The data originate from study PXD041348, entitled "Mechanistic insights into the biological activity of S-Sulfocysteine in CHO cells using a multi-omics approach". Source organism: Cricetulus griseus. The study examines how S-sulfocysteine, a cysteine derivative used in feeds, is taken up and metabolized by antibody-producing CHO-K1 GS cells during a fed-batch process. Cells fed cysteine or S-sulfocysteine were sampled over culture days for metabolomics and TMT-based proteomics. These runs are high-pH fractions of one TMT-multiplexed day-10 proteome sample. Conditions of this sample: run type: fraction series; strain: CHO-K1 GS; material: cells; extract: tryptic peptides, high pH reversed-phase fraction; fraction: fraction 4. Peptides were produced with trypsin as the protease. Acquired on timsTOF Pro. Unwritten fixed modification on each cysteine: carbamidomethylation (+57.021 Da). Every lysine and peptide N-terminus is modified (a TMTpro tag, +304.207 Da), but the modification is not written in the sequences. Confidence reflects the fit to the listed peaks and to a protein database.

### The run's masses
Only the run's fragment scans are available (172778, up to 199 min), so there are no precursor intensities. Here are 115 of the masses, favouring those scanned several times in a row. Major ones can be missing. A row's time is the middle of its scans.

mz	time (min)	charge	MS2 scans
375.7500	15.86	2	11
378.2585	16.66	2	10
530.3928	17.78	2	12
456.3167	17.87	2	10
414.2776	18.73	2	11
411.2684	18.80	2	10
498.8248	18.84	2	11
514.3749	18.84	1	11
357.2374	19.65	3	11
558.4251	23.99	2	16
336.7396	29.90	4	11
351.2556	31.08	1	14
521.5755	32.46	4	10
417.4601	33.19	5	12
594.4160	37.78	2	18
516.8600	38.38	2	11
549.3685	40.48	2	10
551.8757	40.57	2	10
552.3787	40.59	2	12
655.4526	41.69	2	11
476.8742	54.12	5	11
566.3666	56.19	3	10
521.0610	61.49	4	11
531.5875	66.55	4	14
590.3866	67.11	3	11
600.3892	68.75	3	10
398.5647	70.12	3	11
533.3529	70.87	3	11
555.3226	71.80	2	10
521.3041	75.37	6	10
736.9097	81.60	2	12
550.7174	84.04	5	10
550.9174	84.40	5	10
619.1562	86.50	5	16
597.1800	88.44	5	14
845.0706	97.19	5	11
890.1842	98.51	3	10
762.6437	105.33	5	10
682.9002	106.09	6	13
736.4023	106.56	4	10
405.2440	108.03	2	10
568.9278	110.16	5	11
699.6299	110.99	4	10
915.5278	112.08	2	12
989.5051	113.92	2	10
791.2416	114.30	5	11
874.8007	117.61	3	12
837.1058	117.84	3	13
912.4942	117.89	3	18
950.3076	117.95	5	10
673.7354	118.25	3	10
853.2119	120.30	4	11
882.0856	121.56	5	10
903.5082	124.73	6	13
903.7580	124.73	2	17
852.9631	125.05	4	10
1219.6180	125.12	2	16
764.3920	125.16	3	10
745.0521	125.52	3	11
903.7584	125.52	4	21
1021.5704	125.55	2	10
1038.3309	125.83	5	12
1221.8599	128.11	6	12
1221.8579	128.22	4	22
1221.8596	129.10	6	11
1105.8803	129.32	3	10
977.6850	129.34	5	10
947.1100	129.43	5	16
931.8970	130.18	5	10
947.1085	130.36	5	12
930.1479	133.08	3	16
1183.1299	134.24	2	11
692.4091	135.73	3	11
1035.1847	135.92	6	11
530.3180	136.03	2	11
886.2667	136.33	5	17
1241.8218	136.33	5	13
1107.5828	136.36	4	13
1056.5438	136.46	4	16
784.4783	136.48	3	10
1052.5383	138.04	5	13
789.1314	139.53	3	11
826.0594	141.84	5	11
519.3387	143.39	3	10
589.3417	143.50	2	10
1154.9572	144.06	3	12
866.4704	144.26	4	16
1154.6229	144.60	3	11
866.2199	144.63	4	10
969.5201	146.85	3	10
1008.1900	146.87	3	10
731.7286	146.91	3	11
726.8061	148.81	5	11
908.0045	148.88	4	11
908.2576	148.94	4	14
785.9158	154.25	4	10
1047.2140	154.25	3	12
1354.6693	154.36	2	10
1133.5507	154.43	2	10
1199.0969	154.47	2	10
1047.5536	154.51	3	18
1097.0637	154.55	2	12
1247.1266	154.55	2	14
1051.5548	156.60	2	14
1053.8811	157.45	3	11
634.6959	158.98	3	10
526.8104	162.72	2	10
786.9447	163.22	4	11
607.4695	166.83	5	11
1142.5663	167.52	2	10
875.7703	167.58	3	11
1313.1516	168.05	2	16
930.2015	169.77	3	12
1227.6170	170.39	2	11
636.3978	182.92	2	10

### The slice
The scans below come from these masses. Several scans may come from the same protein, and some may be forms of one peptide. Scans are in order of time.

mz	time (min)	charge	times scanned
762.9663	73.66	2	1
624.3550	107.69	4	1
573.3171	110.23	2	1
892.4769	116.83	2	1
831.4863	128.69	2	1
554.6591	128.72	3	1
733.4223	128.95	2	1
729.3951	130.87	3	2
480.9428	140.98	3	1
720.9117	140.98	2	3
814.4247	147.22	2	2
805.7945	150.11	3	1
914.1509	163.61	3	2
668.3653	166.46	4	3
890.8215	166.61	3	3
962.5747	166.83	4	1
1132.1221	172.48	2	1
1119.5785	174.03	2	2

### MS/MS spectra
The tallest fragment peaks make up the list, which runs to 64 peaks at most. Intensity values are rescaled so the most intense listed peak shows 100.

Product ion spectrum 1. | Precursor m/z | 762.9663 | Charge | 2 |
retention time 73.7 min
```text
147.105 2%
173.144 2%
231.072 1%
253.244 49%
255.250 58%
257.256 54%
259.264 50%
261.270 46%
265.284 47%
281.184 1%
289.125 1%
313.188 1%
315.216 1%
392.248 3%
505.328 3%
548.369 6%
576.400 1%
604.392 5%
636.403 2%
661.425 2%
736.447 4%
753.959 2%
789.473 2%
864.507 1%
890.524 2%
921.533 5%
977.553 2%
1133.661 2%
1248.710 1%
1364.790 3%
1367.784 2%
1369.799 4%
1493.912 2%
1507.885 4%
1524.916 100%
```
Proposed peptides:
#1 SLVGQTSPK [90%]
Peak identities:
- y2, 548.37
- y4, 736.45
- y5, 864.51
- y6, 921.53
- b1, 392.25
- b2, 505.33
- b3, 604.39
- b4, 661.43
- b5, 789.47
- b6, 890.52
- b7, 977.55
- a3, 576.40
- p-H2O^2+, 753.96
- p, 1524.92

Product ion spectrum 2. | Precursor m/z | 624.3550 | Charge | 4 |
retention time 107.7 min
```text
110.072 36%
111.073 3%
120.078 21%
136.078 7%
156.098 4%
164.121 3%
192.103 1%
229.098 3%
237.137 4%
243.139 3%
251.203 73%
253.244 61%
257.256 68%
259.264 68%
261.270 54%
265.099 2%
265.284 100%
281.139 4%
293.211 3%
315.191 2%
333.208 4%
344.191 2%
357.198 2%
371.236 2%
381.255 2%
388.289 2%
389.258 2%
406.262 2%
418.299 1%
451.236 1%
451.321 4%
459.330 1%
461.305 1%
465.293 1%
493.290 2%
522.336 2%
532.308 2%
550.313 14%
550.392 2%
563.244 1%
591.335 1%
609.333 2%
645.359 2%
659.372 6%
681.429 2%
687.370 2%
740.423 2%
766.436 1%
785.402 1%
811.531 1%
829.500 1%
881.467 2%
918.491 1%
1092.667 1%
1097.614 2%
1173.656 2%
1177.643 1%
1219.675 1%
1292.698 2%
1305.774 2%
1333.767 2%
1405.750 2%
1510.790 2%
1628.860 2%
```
Proposed peptides:
#1 TSGHVDKFADFMVK [99%]
Peak identities:
- y1, 451.32
- y2, 550.39
- y3, 681.43
- b1, 406.26
- b2, 493.29
- b3, 550.31
- b4, 687.37
- b4^2+, 344.19
- b6^2+, 451.24
- b7, 1333.77
- b3-H2O, 532.31
- a2, 465.29
- a7, 1305.77
- imm. H, 110.07
- imm. F, 120.08

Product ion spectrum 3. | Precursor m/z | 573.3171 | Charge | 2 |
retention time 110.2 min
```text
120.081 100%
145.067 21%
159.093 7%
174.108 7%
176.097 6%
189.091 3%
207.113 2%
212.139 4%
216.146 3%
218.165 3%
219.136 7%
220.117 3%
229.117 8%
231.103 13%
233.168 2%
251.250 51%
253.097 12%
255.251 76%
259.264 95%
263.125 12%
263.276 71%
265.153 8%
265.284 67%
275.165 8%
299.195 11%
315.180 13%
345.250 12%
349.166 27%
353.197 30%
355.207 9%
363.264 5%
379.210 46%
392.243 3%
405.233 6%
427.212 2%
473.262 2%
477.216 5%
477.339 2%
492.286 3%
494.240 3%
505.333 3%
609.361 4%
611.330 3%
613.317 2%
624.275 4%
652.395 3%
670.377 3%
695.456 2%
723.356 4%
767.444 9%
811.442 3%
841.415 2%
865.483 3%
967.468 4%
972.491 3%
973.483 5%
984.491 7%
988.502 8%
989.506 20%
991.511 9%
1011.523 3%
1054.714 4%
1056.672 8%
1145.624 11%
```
Proposed peptides:
#1 SIFDGFR [85%]
#2 none of these [15%]
Peak identities:
- y3, 379.21
- y4, 494.24
- b1, 392.24
- b2, 505.33
- b3, 652.40
- y4-NH3, 477.22
- y5-NH3, 624.28
- a2, 477.34
- p, 1145.62
- imm. F, 120.08

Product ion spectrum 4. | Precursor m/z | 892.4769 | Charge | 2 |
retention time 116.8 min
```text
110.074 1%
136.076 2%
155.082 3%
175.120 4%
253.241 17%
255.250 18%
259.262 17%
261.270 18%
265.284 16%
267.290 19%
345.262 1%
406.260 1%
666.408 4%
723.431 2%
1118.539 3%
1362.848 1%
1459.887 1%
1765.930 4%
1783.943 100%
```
Proposed peptides:
#1 TFIGPGGNMPGYLR [90%]
Peak identities:
- y1, 175.12
- y11, 1118.54
- b1, 406.26
- b3, 666.41
- b4, 723.43
- p, 1783.94
- imm. Y, 136.08

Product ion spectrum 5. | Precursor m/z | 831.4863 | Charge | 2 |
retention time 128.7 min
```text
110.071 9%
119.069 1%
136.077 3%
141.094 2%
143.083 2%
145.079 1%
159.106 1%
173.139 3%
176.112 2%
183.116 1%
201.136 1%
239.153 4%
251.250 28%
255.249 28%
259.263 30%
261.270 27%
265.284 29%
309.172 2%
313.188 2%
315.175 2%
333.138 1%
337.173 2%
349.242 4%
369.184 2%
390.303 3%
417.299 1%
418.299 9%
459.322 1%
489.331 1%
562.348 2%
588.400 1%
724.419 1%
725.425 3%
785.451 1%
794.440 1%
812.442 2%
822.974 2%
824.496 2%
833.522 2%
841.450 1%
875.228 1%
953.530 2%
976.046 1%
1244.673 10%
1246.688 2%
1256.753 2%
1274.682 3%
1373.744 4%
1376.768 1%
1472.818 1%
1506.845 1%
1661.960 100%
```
Proposed peptides:
#1 LPFAAAQIGNSIR [60%]
#2 none of these [40%]
Peak identities:
- y12, 1244.67
- b1, 418.30
- y8-NH3, 841.45
- a1, 390.30
- p-NH3^2+, 822.97
- p, 1661.96

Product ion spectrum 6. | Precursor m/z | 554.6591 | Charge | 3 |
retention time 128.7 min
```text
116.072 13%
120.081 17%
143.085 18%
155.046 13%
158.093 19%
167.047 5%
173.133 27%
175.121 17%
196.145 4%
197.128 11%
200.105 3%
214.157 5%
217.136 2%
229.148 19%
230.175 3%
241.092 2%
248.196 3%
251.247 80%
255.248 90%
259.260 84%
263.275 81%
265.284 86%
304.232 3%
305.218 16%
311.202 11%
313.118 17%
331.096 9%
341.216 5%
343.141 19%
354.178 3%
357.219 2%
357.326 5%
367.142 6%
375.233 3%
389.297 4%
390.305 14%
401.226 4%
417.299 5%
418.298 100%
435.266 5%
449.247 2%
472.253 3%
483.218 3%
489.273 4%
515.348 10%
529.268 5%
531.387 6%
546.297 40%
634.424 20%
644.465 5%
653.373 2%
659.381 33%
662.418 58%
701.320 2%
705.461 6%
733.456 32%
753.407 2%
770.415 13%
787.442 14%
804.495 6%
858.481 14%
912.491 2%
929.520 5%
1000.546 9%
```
Proposed peptides:
#1 LPFAAAQIGNSIR [99%]
Peak identities:
- y1, 175.12
- y3, 375.23
- y4, 489.27
- y5, 546.30
- y6, 659.38
- y7, 787.44
- y8, 858.48
- y9, 929.52
- y10, 1000.55
- b1, 418.30
- b2, 515.35
- b3, 662.42
- b4, 733.46
- b5, 804.50
- y1-NH3, 158.09
- y3-H2O, 357.22
- y4-NH3, 472.25
- y5-NH3, 529.27
- y7-NH3, 770.42
- y9-NH3, 912.49
- a1, 390.31
- a3, 634.42
- a4, 705.46
- imm. F, 120.08

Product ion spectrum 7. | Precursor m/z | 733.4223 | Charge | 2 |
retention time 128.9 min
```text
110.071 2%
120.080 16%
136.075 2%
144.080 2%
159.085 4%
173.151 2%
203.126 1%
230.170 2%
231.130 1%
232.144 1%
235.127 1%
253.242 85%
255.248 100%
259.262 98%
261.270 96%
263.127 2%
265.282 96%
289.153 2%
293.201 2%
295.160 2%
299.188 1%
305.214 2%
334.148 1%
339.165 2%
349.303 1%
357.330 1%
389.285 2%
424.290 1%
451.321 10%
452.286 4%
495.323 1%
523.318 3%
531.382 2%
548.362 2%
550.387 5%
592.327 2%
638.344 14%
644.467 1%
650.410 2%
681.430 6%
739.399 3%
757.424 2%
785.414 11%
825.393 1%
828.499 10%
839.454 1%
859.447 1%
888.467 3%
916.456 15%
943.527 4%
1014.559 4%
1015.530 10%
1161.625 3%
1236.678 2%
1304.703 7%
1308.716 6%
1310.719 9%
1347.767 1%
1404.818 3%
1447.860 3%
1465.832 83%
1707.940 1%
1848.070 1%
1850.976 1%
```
Compared with scan 2, this peptide measures about 1028.56 Da lighter. Recurring here: that scan's y1, y2 and y3.
Proposed peptides:
#1 FADFMVK [90%]
Peak identities:
- y1, 451.32
- y2, 550.39
- y3, 681.43
- y4, 828.50
- y5, 943.53
- y6, 1014.56
- b1, 452.29
- b2, 523.32
- b3, 638.34
- b4, 785.41
- b5, 916.46
- b6, 1015.53
- a1, 424.29
- a2, 495.32
- a4, 757.42
- a5, 888.47
- p, 1465.83
- imm. F, 120.08
- intact tag, 305.21

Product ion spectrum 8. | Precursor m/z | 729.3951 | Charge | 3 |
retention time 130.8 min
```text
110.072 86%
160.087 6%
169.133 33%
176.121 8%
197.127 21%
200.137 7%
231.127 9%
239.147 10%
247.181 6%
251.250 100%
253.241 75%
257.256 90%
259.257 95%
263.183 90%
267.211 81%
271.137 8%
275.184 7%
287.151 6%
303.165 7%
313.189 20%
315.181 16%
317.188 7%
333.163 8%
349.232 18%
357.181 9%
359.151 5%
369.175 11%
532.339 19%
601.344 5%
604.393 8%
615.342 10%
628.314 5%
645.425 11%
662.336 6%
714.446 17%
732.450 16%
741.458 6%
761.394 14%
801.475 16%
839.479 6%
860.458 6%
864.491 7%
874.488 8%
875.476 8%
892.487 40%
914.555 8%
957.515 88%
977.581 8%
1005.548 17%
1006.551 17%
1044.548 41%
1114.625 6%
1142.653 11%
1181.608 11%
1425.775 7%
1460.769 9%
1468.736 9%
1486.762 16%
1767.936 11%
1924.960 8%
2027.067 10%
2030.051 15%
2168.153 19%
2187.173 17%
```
Proposed peptides:
#1 LNLSCIHSPVVNELMR [99%]
Peak identities:
- y5, 662.34
- y6, 761.39
- y7, 860.46
- y8, 957.52
- y9, 1044.55
- y10, 1181.61
- b2, 532.34
- b3, 645.43
- b4, 732.45
- b5, 892.49
- b7, 1142.65
- b8^2+, 615.34
- b10, 1425.78
- b13, 1767.94
- b15^2+, 1006.55
- b4-H2O, 714.45
- b5-H2O, 874.49
- b5-NH3, 875.48
- a5, 864.49
- internal VVN, 313.19
- imm. H, 110.07

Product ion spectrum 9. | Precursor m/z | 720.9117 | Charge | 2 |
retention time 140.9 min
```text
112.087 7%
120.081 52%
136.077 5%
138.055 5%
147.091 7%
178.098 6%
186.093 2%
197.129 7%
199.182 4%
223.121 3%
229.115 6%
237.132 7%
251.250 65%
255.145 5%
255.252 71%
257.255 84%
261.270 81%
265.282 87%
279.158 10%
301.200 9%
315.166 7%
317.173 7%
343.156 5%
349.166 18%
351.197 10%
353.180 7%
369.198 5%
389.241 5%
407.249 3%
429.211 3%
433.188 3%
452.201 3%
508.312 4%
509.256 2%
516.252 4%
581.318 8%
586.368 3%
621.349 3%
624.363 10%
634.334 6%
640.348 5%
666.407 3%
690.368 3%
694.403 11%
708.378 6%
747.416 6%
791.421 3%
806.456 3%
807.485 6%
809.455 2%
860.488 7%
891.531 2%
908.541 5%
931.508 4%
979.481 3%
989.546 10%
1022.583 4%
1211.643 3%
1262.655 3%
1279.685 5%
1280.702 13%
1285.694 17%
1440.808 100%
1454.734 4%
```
Proposed peptides:
#1 FELLTNFPR [90%]
Peak identities:
- y5, 634.33
- y6, 747.42
- y7, 860.49
- y8, 989.55
- b2, 581.32
- b3, 694.40
- b4, 807.49
- b5, 908.54
- b6, 1022.58
- y2-NH3, 255.15
- y4-NH3, 516.25
- a3, 666.41
- p, 1440.81
- imm. R-NH3, 112.09
- imm. F, 120.08

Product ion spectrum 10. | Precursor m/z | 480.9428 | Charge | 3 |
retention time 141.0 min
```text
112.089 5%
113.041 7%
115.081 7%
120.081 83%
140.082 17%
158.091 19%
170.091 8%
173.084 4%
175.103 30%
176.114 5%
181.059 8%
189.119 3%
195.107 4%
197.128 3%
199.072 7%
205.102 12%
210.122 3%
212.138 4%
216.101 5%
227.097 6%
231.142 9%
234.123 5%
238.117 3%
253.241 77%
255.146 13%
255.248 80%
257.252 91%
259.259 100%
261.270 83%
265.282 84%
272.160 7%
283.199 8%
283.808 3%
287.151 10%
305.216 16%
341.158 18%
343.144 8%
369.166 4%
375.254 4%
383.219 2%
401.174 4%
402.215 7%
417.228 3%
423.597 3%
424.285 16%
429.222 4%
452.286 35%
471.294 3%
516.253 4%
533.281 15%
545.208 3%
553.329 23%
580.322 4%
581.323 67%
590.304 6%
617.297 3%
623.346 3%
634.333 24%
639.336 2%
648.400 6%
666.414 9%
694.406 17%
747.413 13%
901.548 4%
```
Same neutral mass as scan 9, in a different charge state and at about the same time. Shared peaks include that scan's b2, b3, y5 and y6.
Proposed peptides:
#1 FELLTNFPR [99%]
Peak identities:
- y3^2+, 210.12
- y4, 533.28
- y5, 634.33
- y6, 747.41
- b1, 452.29
- b2, 581.32
- b3, 694.41
- y1-NH3, 158.09
- y2-NH3, 255.15
- y3-NH3, 402.22
- y4-NH3, 516.25
- y5-NH3, 617.30
- a1, 424.29
- a2, 553.33
- a3, 666.41
- imm. F, 120.08
- intact tag, 305.22

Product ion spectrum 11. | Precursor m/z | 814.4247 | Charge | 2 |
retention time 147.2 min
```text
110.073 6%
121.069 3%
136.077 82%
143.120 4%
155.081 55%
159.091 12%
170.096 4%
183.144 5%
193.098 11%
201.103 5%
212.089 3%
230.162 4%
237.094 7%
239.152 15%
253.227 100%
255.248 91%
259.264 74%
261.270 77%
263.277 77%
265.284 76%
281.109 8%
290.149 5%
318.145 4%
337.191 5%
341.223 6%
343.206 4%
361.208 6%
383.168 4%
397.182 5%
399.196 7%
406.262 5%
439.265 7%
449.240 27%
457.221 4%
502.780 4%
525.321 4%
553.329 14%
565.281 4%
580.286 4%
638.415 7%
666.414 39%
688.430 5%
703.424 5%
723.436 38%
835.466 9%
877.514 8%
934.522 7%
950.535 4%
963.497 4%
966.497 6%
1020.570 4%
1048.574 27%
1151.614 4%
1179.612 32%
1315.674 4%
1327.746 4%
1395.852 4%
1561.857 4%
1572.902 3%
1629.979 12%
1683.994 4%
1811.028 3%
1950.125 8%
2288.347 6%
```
Relative to scan 4, this peptide measures about 156.10 Da lighter. The peaks in common include scan 4's b1, b3 and b4.
Proposed peptides:
#1 TFIGPGGNMPGYL [99%]
Peak identities:
- y4, 449.24
- y5, 580.29
- b1, 406.26
- b2, 553.33
- b3, 666.41
- b4, 723.44
- b6, 877.51
- b7, 934.52
- b8, 1048.57
- b9, 1179.61
- b11-H2O, 1315.67
- a3, 638.42
- a9, 1151.61
- internal PGY, 318.15
- imm. Y, 136.08

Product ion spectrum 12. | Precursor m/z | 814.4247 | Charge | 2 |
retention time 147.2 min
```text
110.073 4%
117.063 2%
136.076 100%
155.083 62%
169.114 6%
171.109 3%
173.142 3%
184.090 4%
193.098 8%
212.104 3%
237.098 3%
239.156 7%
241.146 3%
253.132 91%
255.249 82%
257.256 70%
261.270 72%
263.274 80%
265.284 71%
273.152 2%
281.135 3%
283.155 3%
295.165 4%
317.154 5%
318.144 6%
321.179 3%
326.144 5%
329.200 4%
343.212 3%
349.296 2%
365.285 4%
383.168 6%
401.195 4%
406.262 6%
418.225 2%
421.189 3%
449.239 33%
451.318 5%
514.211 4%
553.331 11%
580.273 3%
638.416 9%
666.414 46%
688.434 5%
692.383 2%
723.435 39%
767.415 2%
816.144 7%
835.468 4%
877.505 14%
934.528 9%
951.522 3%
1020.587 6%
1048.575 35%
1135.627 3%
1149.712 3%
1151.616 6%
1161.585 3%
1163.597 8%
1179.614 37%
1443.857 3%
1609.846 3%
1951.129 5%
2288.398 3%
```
Same precursor as scan 11 and at about the same time. Shared peaks include that scan's b2, b3, b4, b6, b7, b8, b9 and y4.
Proposed peptides:
#1 TFIGPGGNMPGYL [99%]
Peak identities:
- y2, 295.17
- y4, 449.24
- b1, 406.26
- b2, 553.33
- b3, 666.41
- b4, 723.44
- b6, 877.51
- b7, 934.53
- b8, 1048.58
- b9, 1179.61
- a3, 638.42
- a9, 1151.62
- internal GPG, 212.10
- internal PGY, 318.14
- internal PGGN, 326.14
- imm. Y, 136.08

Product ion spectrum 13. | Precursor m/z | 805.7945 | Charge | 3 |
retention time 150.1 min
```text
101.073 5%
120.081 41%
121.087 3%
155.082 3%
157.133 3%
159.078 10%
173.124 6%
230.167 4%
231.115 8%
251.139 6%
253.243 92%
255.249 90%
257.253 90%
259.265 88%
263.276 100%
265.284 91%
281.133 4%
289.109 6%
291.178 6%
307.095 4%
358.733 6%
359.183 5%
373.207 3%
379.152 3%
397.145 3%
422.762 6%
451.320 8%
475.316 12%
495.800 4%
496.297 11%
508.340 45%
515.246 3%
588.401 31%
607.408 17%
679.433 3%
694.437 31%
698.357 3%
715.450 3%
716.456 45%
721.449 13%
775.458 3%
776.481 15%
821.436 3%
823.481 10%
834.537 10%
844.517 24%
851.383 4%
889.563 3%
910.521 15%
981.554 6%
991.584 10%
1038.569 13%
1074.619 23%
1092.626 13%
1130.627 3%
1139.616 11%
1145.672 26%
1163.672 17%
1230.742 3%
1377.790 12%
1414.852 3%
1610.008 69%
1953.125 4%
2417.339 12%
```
Proposed peptides:
#1 GLIQQFTAITGASESVGK [99%]
Peak identities:
- y1, 451.32
- y2, 508.34
- y3, 607.41
- y4, 694.44
- y5, 823.48
- y6, 910.52
- y7, 981.55
- y8, 1038.57
- y9, 1139.62
- b2, 475.32
- b3, 588.40
- b4, 716.46
- b5, 844.52
- b6, 991.58
- b7, 1092.63
- b8, 1163.67
- b10, 1377.79
- b7-H2O, 1074.62
- b8-H2O, 1145.67
- imm. F, 120.08

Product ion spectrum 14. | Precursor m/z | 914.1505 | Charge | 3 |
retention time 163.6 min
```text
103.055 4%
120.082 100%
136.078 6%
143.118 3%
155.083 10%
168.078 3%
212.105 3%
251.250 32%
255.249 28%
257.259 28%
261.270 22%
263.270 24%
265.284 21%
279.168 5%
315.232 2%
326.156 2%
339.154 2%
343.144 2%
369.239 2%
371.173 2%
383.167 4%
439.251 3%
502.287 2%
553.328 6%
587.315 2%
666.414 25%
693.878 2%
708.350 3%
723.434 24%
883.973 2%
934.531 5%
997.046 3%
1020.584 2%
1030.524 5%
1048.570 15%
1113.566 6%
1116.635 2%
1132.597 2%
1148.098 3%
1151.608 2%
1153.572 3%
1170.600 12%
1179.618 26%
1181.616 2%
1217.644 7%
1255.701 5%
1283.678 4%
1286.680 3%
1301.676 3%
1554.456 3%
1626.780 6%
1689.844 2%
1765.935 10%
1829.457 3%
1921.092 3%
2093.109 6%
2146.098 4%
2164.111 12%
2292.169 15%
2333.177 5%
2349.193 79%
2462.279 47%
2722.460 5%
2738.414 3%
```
Against scan 11, the neutral mass is about 1112.59 Da heavier. The peaks in common include that scan's b2, b3, b4, b7, b8 and b9.
Proposed peptides:
#1 TFIGPGGNMPGYLRPETAQGIFL [99%]
Peak identities:
- y2, 279.17
- b2, 553.33
- b3, 666.41
- b4, 723.43
- b7, 934.53
- b8, 1048.57
- b9, 1179.62
- b14, 1765.94
- b18, 2164.11
- b19, 2292.17
- b20, 2349.19
- b21, 2462.28
- b18-H2O, 2146.10
- a8, 1020.58
- internal GP, 155.08
- internal NMP, 343.14
- imm. F, 120.08

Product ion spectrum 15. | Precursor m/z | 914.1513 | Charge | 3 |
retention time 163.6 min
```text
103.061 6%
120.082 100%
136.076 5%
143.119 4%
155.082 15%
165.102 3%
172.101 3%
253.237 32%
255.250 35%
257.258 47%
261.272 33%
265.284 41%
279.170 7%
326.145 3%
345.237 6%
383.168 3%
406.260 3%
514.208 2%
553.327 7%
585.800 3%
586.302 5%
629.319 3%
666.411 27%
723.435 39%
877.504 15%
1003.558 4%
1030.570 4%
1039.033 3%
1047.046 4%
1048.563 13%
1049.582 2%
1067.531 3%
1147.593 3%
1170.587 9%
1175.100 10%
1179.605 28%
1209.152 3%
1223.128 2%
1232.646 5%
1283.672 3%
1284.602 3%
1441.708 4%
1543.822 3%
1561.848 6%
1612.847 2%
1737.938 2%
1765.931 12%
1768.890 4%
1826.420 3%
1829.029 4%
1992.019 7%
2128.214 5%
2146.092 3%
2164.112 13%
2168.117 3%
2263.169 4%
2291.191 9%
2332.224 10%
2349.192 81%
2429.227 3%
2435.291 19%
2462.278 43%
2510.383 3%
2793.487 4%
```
Same precursor as scan 14 and at about the same time. Shared peaks include that scan's b4, b8, b9, b14, b18, b20, b21 and y2.
Proposed peptides:
#1 TFIGPGGNMPGYLRPETAQGIFL [99%]
Peak identities:
- y2, 279.17
- y14, 1561.85
- b1, 406.26
- b2, 553.33
- b3, 666.41
- b4, 723.44
- b6, 877.50
- b8, 1048.56
- b9, 1179.61
- b14, 1765.93
- b16, 1992.02
- b17^2+, 1047.05
- b18, 2164.11
- b20, 2349.19
- b20^2+, 1175.10
- b21, 2462.28
- y14-H2O, 1543.82
- b8-H2O, 1030.57
- b18-H2O, 2146.09
- b21-NH3^2+, 1223.13
- a14, 1737.94
- internal GP, 155.08
- internal PGGN, 326.15
- imm. F, 120.08
- imm. Y, 136.08

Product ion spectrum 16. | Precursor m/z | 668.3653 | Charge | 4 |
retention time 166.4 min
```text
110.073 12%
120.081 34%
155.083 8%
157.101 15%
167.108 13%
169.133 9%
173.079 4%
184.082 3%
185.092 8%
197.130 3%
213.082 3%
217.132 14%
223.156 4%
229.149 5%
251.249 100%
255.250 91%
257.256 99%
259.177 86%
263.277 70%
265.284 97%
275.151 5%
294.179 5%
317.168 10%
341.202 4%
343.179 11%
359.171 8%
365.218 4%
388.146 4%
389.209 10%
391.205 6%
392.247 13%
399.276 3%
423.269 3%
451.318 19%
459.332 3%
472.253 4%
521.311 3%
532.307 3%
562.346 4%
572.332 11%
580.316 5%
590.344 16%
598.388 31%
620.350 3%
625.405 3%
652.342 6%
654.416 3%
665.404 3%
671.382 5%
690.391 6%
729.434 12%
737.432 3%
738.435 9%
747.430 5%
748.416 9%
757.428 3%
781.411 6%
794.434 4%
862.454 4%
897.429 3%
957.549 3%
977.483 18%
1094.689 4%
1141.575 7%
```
Proposed peptides:
#1 SPTTGNDLSPPVPFNLMFK [99%]
Peak identities:
- y1, 451.32
- y2, 598.39
- y3, 729.43
- y3^2+, 365.22
- y10^2+, 747.43
- b1, 392.25
- b3, 590.34
- b5, 748.42
- b6, 862.45
- b7, 977.48
- y9-NH3^2+, 690.39
- b3-H2O, 572.33
- a3, 562.35
- imm. F, 120.08

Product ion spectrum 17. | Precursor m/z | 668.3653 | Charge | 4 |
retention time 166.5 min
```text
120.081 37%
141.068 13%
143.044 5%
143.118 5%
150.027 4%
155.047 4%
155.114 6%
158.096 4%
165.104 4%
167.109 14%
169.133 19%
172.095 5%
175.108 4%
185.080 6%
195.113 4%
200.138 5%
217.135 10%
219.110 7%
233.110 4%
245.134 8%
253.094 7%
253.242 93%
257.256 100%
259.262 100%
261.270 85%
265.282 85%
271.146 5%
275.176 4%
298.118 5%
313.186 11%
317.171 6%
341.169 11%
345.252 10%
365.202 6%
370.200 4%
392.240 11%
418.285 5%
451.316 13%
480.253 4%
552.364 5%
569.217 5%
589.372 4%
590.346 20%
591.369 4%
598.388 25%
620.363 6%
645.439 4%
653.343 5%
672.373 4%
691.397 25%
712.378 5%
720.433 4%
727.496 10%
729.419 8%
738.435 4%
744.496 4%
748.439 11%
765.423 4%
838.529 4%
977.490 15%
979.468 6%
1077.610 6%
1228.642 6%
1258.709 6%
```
Same precursor as scan 16 and at about the same time. The peaks in common include scan 16's b1, b3, b7, y1, y2 and y3.
Proposed peptides:
#1 SPTTGNDLSPPVPFNLMFK [90%]
Peak identities:
- y1, 451.32
- y2, 598.39
- y3, 729.42
- b1, 392.24
- b3, 590.35
- b4, 691.40
- b7, 977.49
- imm. F, 120.08

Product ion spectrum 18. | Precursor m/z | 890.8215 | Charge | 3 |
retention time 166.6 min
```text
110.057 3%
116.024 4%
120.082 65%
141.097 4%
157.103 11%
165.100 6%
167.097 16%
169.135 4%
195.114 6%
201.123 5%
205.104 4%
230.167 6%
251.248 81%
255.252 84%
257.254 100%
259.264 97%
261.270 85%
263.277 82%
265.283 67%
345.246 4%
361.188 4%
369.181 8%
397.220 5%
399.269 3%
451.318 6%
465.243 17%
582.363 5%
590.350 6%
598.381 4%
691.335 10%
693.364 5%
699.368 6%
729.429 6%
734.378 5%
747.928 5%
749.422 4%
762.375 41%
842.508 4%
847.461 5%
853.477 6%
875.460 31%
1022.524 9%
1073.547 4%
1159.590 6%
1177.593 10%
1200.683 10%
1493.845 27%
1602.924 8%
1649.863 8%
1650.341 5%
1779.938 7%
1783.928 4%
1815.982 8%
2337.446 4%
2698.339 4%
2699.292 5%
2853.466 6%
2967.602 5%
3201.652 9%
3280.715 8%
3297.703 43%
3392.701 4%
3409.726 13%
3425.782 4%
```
Same neutral mass as scan 16, in a different charge state and at about the same time. Recurring here: scan 16's b3, y1, y2 and y3.
Proposed peptides:
#1 SPTTGNDLSPPVPFNLMFK [90%]
Peak identities:
- y1, 451.32
- y2, 598.38
- y3, 729.43
- y4, 842.51
- y7, 1200.68
- y10, 1493.85
- b3, 590.35
- b9, 1177.59
- b8-NH3, 1073.55
- b9-H2O, 1159.59
- imm. F, 120.08

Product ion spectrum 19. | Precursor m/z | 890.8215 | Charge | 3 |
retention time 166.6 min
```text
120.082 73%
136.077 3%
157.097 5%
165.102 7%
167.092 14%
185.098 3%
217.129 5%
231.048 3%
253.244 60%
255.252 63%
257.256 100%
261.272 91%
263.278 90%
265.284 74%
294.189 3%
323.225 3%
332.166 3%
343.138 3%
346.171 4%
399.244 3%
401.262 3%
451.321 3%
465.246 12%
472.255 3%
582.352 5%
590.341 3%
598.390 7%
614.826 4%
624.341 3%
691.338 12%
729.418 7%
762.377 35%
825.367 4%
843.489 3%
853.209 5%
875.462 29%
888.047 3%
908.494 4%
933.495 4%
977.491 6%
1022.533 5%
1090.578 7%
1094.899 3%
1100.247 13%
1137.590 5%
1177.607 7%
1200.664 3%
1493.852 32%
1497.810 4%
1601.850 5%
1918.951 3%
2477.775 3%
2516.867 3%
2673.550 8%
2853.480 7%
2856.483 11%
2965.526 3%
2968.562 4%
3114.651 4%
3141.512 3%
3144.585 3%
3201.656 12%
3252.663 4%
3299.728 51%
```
The same precursor as scan 18 and at about the same time. Recurring here: scan 18's b3, b9, y1, y2, y3, y7 and y10.
Proposed peptides:
#1 SPTTGNDLSPPVPFNLMFK [90%]
Peak identities:
- y1, 451.32
- y2, 598.39
- y3, 729.42
- y7, 1200.66
- y10, 1493.85
- b3, 590.34
- b7, 977.49
- b8, 1090.58
- b9, 1177.61
- imm. F, 120.08

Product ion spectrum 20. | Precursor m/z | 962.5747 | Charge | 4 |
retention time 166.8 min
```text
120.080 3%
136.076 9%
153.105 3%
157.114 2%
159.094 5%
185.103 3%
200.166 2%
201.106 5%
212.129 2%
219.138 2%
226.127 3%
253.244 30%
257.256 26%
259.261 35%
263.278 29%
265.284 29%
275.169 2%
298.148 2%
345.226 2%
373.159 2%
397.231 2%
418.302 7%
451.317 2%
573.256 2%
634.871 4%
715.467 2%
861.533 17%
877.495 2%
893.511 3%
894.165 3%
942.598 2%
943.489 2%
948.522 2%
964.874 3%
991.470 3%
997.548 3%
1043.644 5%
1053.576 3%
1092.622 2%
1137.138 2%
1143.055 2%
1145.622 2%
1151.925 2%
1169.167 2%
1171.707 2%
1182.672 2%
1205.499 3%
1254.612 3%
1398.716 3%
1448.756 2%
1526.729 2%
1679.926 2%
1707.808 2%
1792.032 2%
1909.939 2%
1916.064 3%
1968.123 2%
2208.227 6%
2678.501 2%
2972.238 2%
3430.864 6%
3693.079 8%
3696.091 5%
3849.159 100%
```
Proposed peptides: unassigned

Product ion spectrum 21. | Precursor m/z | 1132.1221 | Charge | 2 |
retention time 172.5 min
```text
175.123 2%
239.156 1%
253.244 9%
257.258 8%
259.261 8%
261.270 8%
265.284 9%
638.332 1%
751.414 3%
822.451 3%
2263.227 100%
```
Proposed peptides:
#1 MMAIAPNVTVMVGELVGAR [60%]
#2 none of these [40%]
Peak identities:
- b3, 638.33
- b4, 751.41
- b5, 822.45
- p, 2263.23

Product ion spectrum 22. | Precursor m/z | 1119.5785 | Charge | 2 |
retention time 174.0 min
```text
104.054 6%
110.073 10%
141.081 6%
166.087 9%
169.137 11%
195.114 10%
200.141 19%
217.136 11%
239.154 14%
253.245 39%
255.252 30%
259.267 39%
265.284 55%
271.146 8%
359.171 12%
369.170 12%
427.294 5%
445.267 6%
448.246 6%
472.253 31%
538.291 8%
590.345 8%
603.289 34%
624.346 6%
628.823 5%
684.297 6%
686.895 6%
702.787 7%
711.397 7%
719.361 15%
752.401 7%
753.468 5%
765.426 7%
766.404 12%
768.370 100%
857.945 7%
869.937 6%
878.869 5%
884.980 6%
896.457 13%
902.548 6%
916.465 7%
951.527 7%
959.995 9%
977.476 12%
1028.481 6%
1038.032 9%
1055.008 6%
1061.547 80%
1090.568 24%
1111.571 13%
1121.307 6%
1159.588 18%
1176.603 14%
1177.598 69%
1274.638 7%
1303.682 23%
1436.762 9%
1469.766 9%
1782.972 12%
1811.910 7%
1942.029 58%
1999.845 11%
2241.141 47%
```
Compared with scan 18, the neutral mass is about 432.30 Da lighter. Recurring here: that scan's b3 and b9. Shifted by that mass: scan 18's y2 to 166.09 (y1 here), y7 to 768.37 (y6 here), y10 to 1061.55 (y9 here).
Proposed peptides:
#1 SPTTGNDLSPPVPFNLMF [90%]
Peak identities:
- y1, 166.09
- y6, 768.37
- y9, 1061.55
- b3, 590.35
- b7, 977.48
- b8, 1090.57
- b9, 1177.60
- b10, 1274.64
- b16, 1942.03
- b9-H2O, 1159.59
- b15-NH3, 1811.91
- internal PFN, 359.17
- internal PFNL, 472.25
- imm. M, 104.05

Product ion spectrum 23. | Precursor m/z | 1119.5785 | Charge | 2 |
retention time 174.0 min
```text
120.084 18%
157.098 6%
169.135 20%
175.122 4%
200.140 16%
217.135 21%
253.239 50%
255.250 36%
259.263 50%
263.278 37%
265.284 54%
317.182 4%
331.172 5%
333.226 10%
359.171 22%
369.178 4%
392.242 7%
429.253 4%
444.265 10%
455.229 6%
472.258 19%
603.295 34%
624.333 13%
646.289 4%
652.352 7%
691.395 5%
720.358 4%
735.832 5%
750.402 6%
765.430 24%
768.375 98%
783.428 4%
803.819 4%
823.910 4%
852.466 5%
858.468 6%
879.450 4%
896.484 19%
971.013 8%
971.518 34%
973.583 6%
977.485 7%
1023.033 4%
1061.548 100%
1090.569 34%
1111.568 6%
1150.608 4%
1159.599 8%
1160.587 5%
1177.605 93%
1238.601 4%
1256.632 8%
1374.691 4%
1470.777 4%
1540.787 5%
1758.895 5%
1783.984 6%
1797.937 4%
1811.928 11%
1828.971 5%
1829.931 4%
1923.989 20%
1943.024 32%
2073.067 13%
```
The same precursor as scan 22 and at about the same time. The peaks in common include scan 22's b7, b8, b9, y6 and y9.
Proposed peptides:
#1 SPTTGNDLSPPVPFNLMF [90%]
Peak identities:
- y6, 768.38
- y9, 1061.55
- b1, 392.24
- b4, 691.40
- b7, 977.49
- b8, 1090.57
- b9, 1177.61
- b12, 1470.78
- b17, 2073.07
- b9-H2O, 1159.60
- b15-NH3, 1811.93
- internal PFN, 359.17
- internal PFNL, 472.26
- internal PFNLM, 603.30

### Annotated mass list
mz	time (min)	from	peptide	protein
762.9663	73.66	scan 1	SLVGQTSPK	Nop58
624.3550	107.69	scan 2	TSGHVDKFADFMVK	Gars1
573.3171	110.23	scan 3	SIFDGFR	Ubxn7
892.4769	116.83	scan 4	TFIGPGGNMPGYLR	Gars1
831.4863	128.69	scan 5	LPFAAAQIGNSIR (uncertain)	a variant or close relative of Gars1, if the peptide is right
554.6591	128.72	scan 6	LPFAAAQIGNSIR	a variant or close relative of Gars1
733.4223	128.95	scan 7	FADFMVK	Gars1
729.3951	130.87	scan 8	LNLSCIHSPVVNELMR	Nop58
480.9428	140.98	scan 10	FELLTNFPR	Ubxn7
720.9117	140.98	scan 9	FELLTNFPR	Ubxn7
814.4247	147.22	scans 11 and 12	TFIGPGGNMPGYL	Gars1
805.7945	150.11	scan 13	GLIQQFTAITGASESVGK	Ubxn7
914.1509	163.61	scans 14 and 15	TFIGPGGNMPGYLRPETAQGIFL	Gars1
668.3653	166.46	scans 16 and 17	SPTTGNDLSPPVPFNLMFK	Gars1
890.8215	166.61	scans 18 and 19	SPTTGNDLSPPVPFNLMFK	Gars1
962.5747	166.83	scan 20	not assigned	-
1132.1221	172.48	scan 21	MMAIAPNVTVMVGELVGAR (uncertain)	Nop58, if the peptide is right
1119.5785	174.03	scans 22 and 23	SPTTGNDLSPPVPFNLMF	Gars1

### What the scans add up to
- Scans 1 and 8: 2 peptides of Nucleolar protein 58 (Nop58, A0A8C2MFF6). These scans cover residues 102-117 and 345-353 of its 538 residues. Scan 21 may belong here too.
- Scans 2, 4, 6, 7, 11, 12, 14, 15, 16, 17, 18, 19, 22 and 23: 8 peptides of Glycine--tRNA ligase (Gars1, A0A9J7JZ26) or of its close relatives. Scan 5 may belong here too.
- Scans 3, 9, 10 and 13: 3 peptides of UBX domain-containing protein 7 (Ubxn7, A0A8C2MX41). These scans cover residues 15-32, 106-112 and 452-460 of its 489 residues.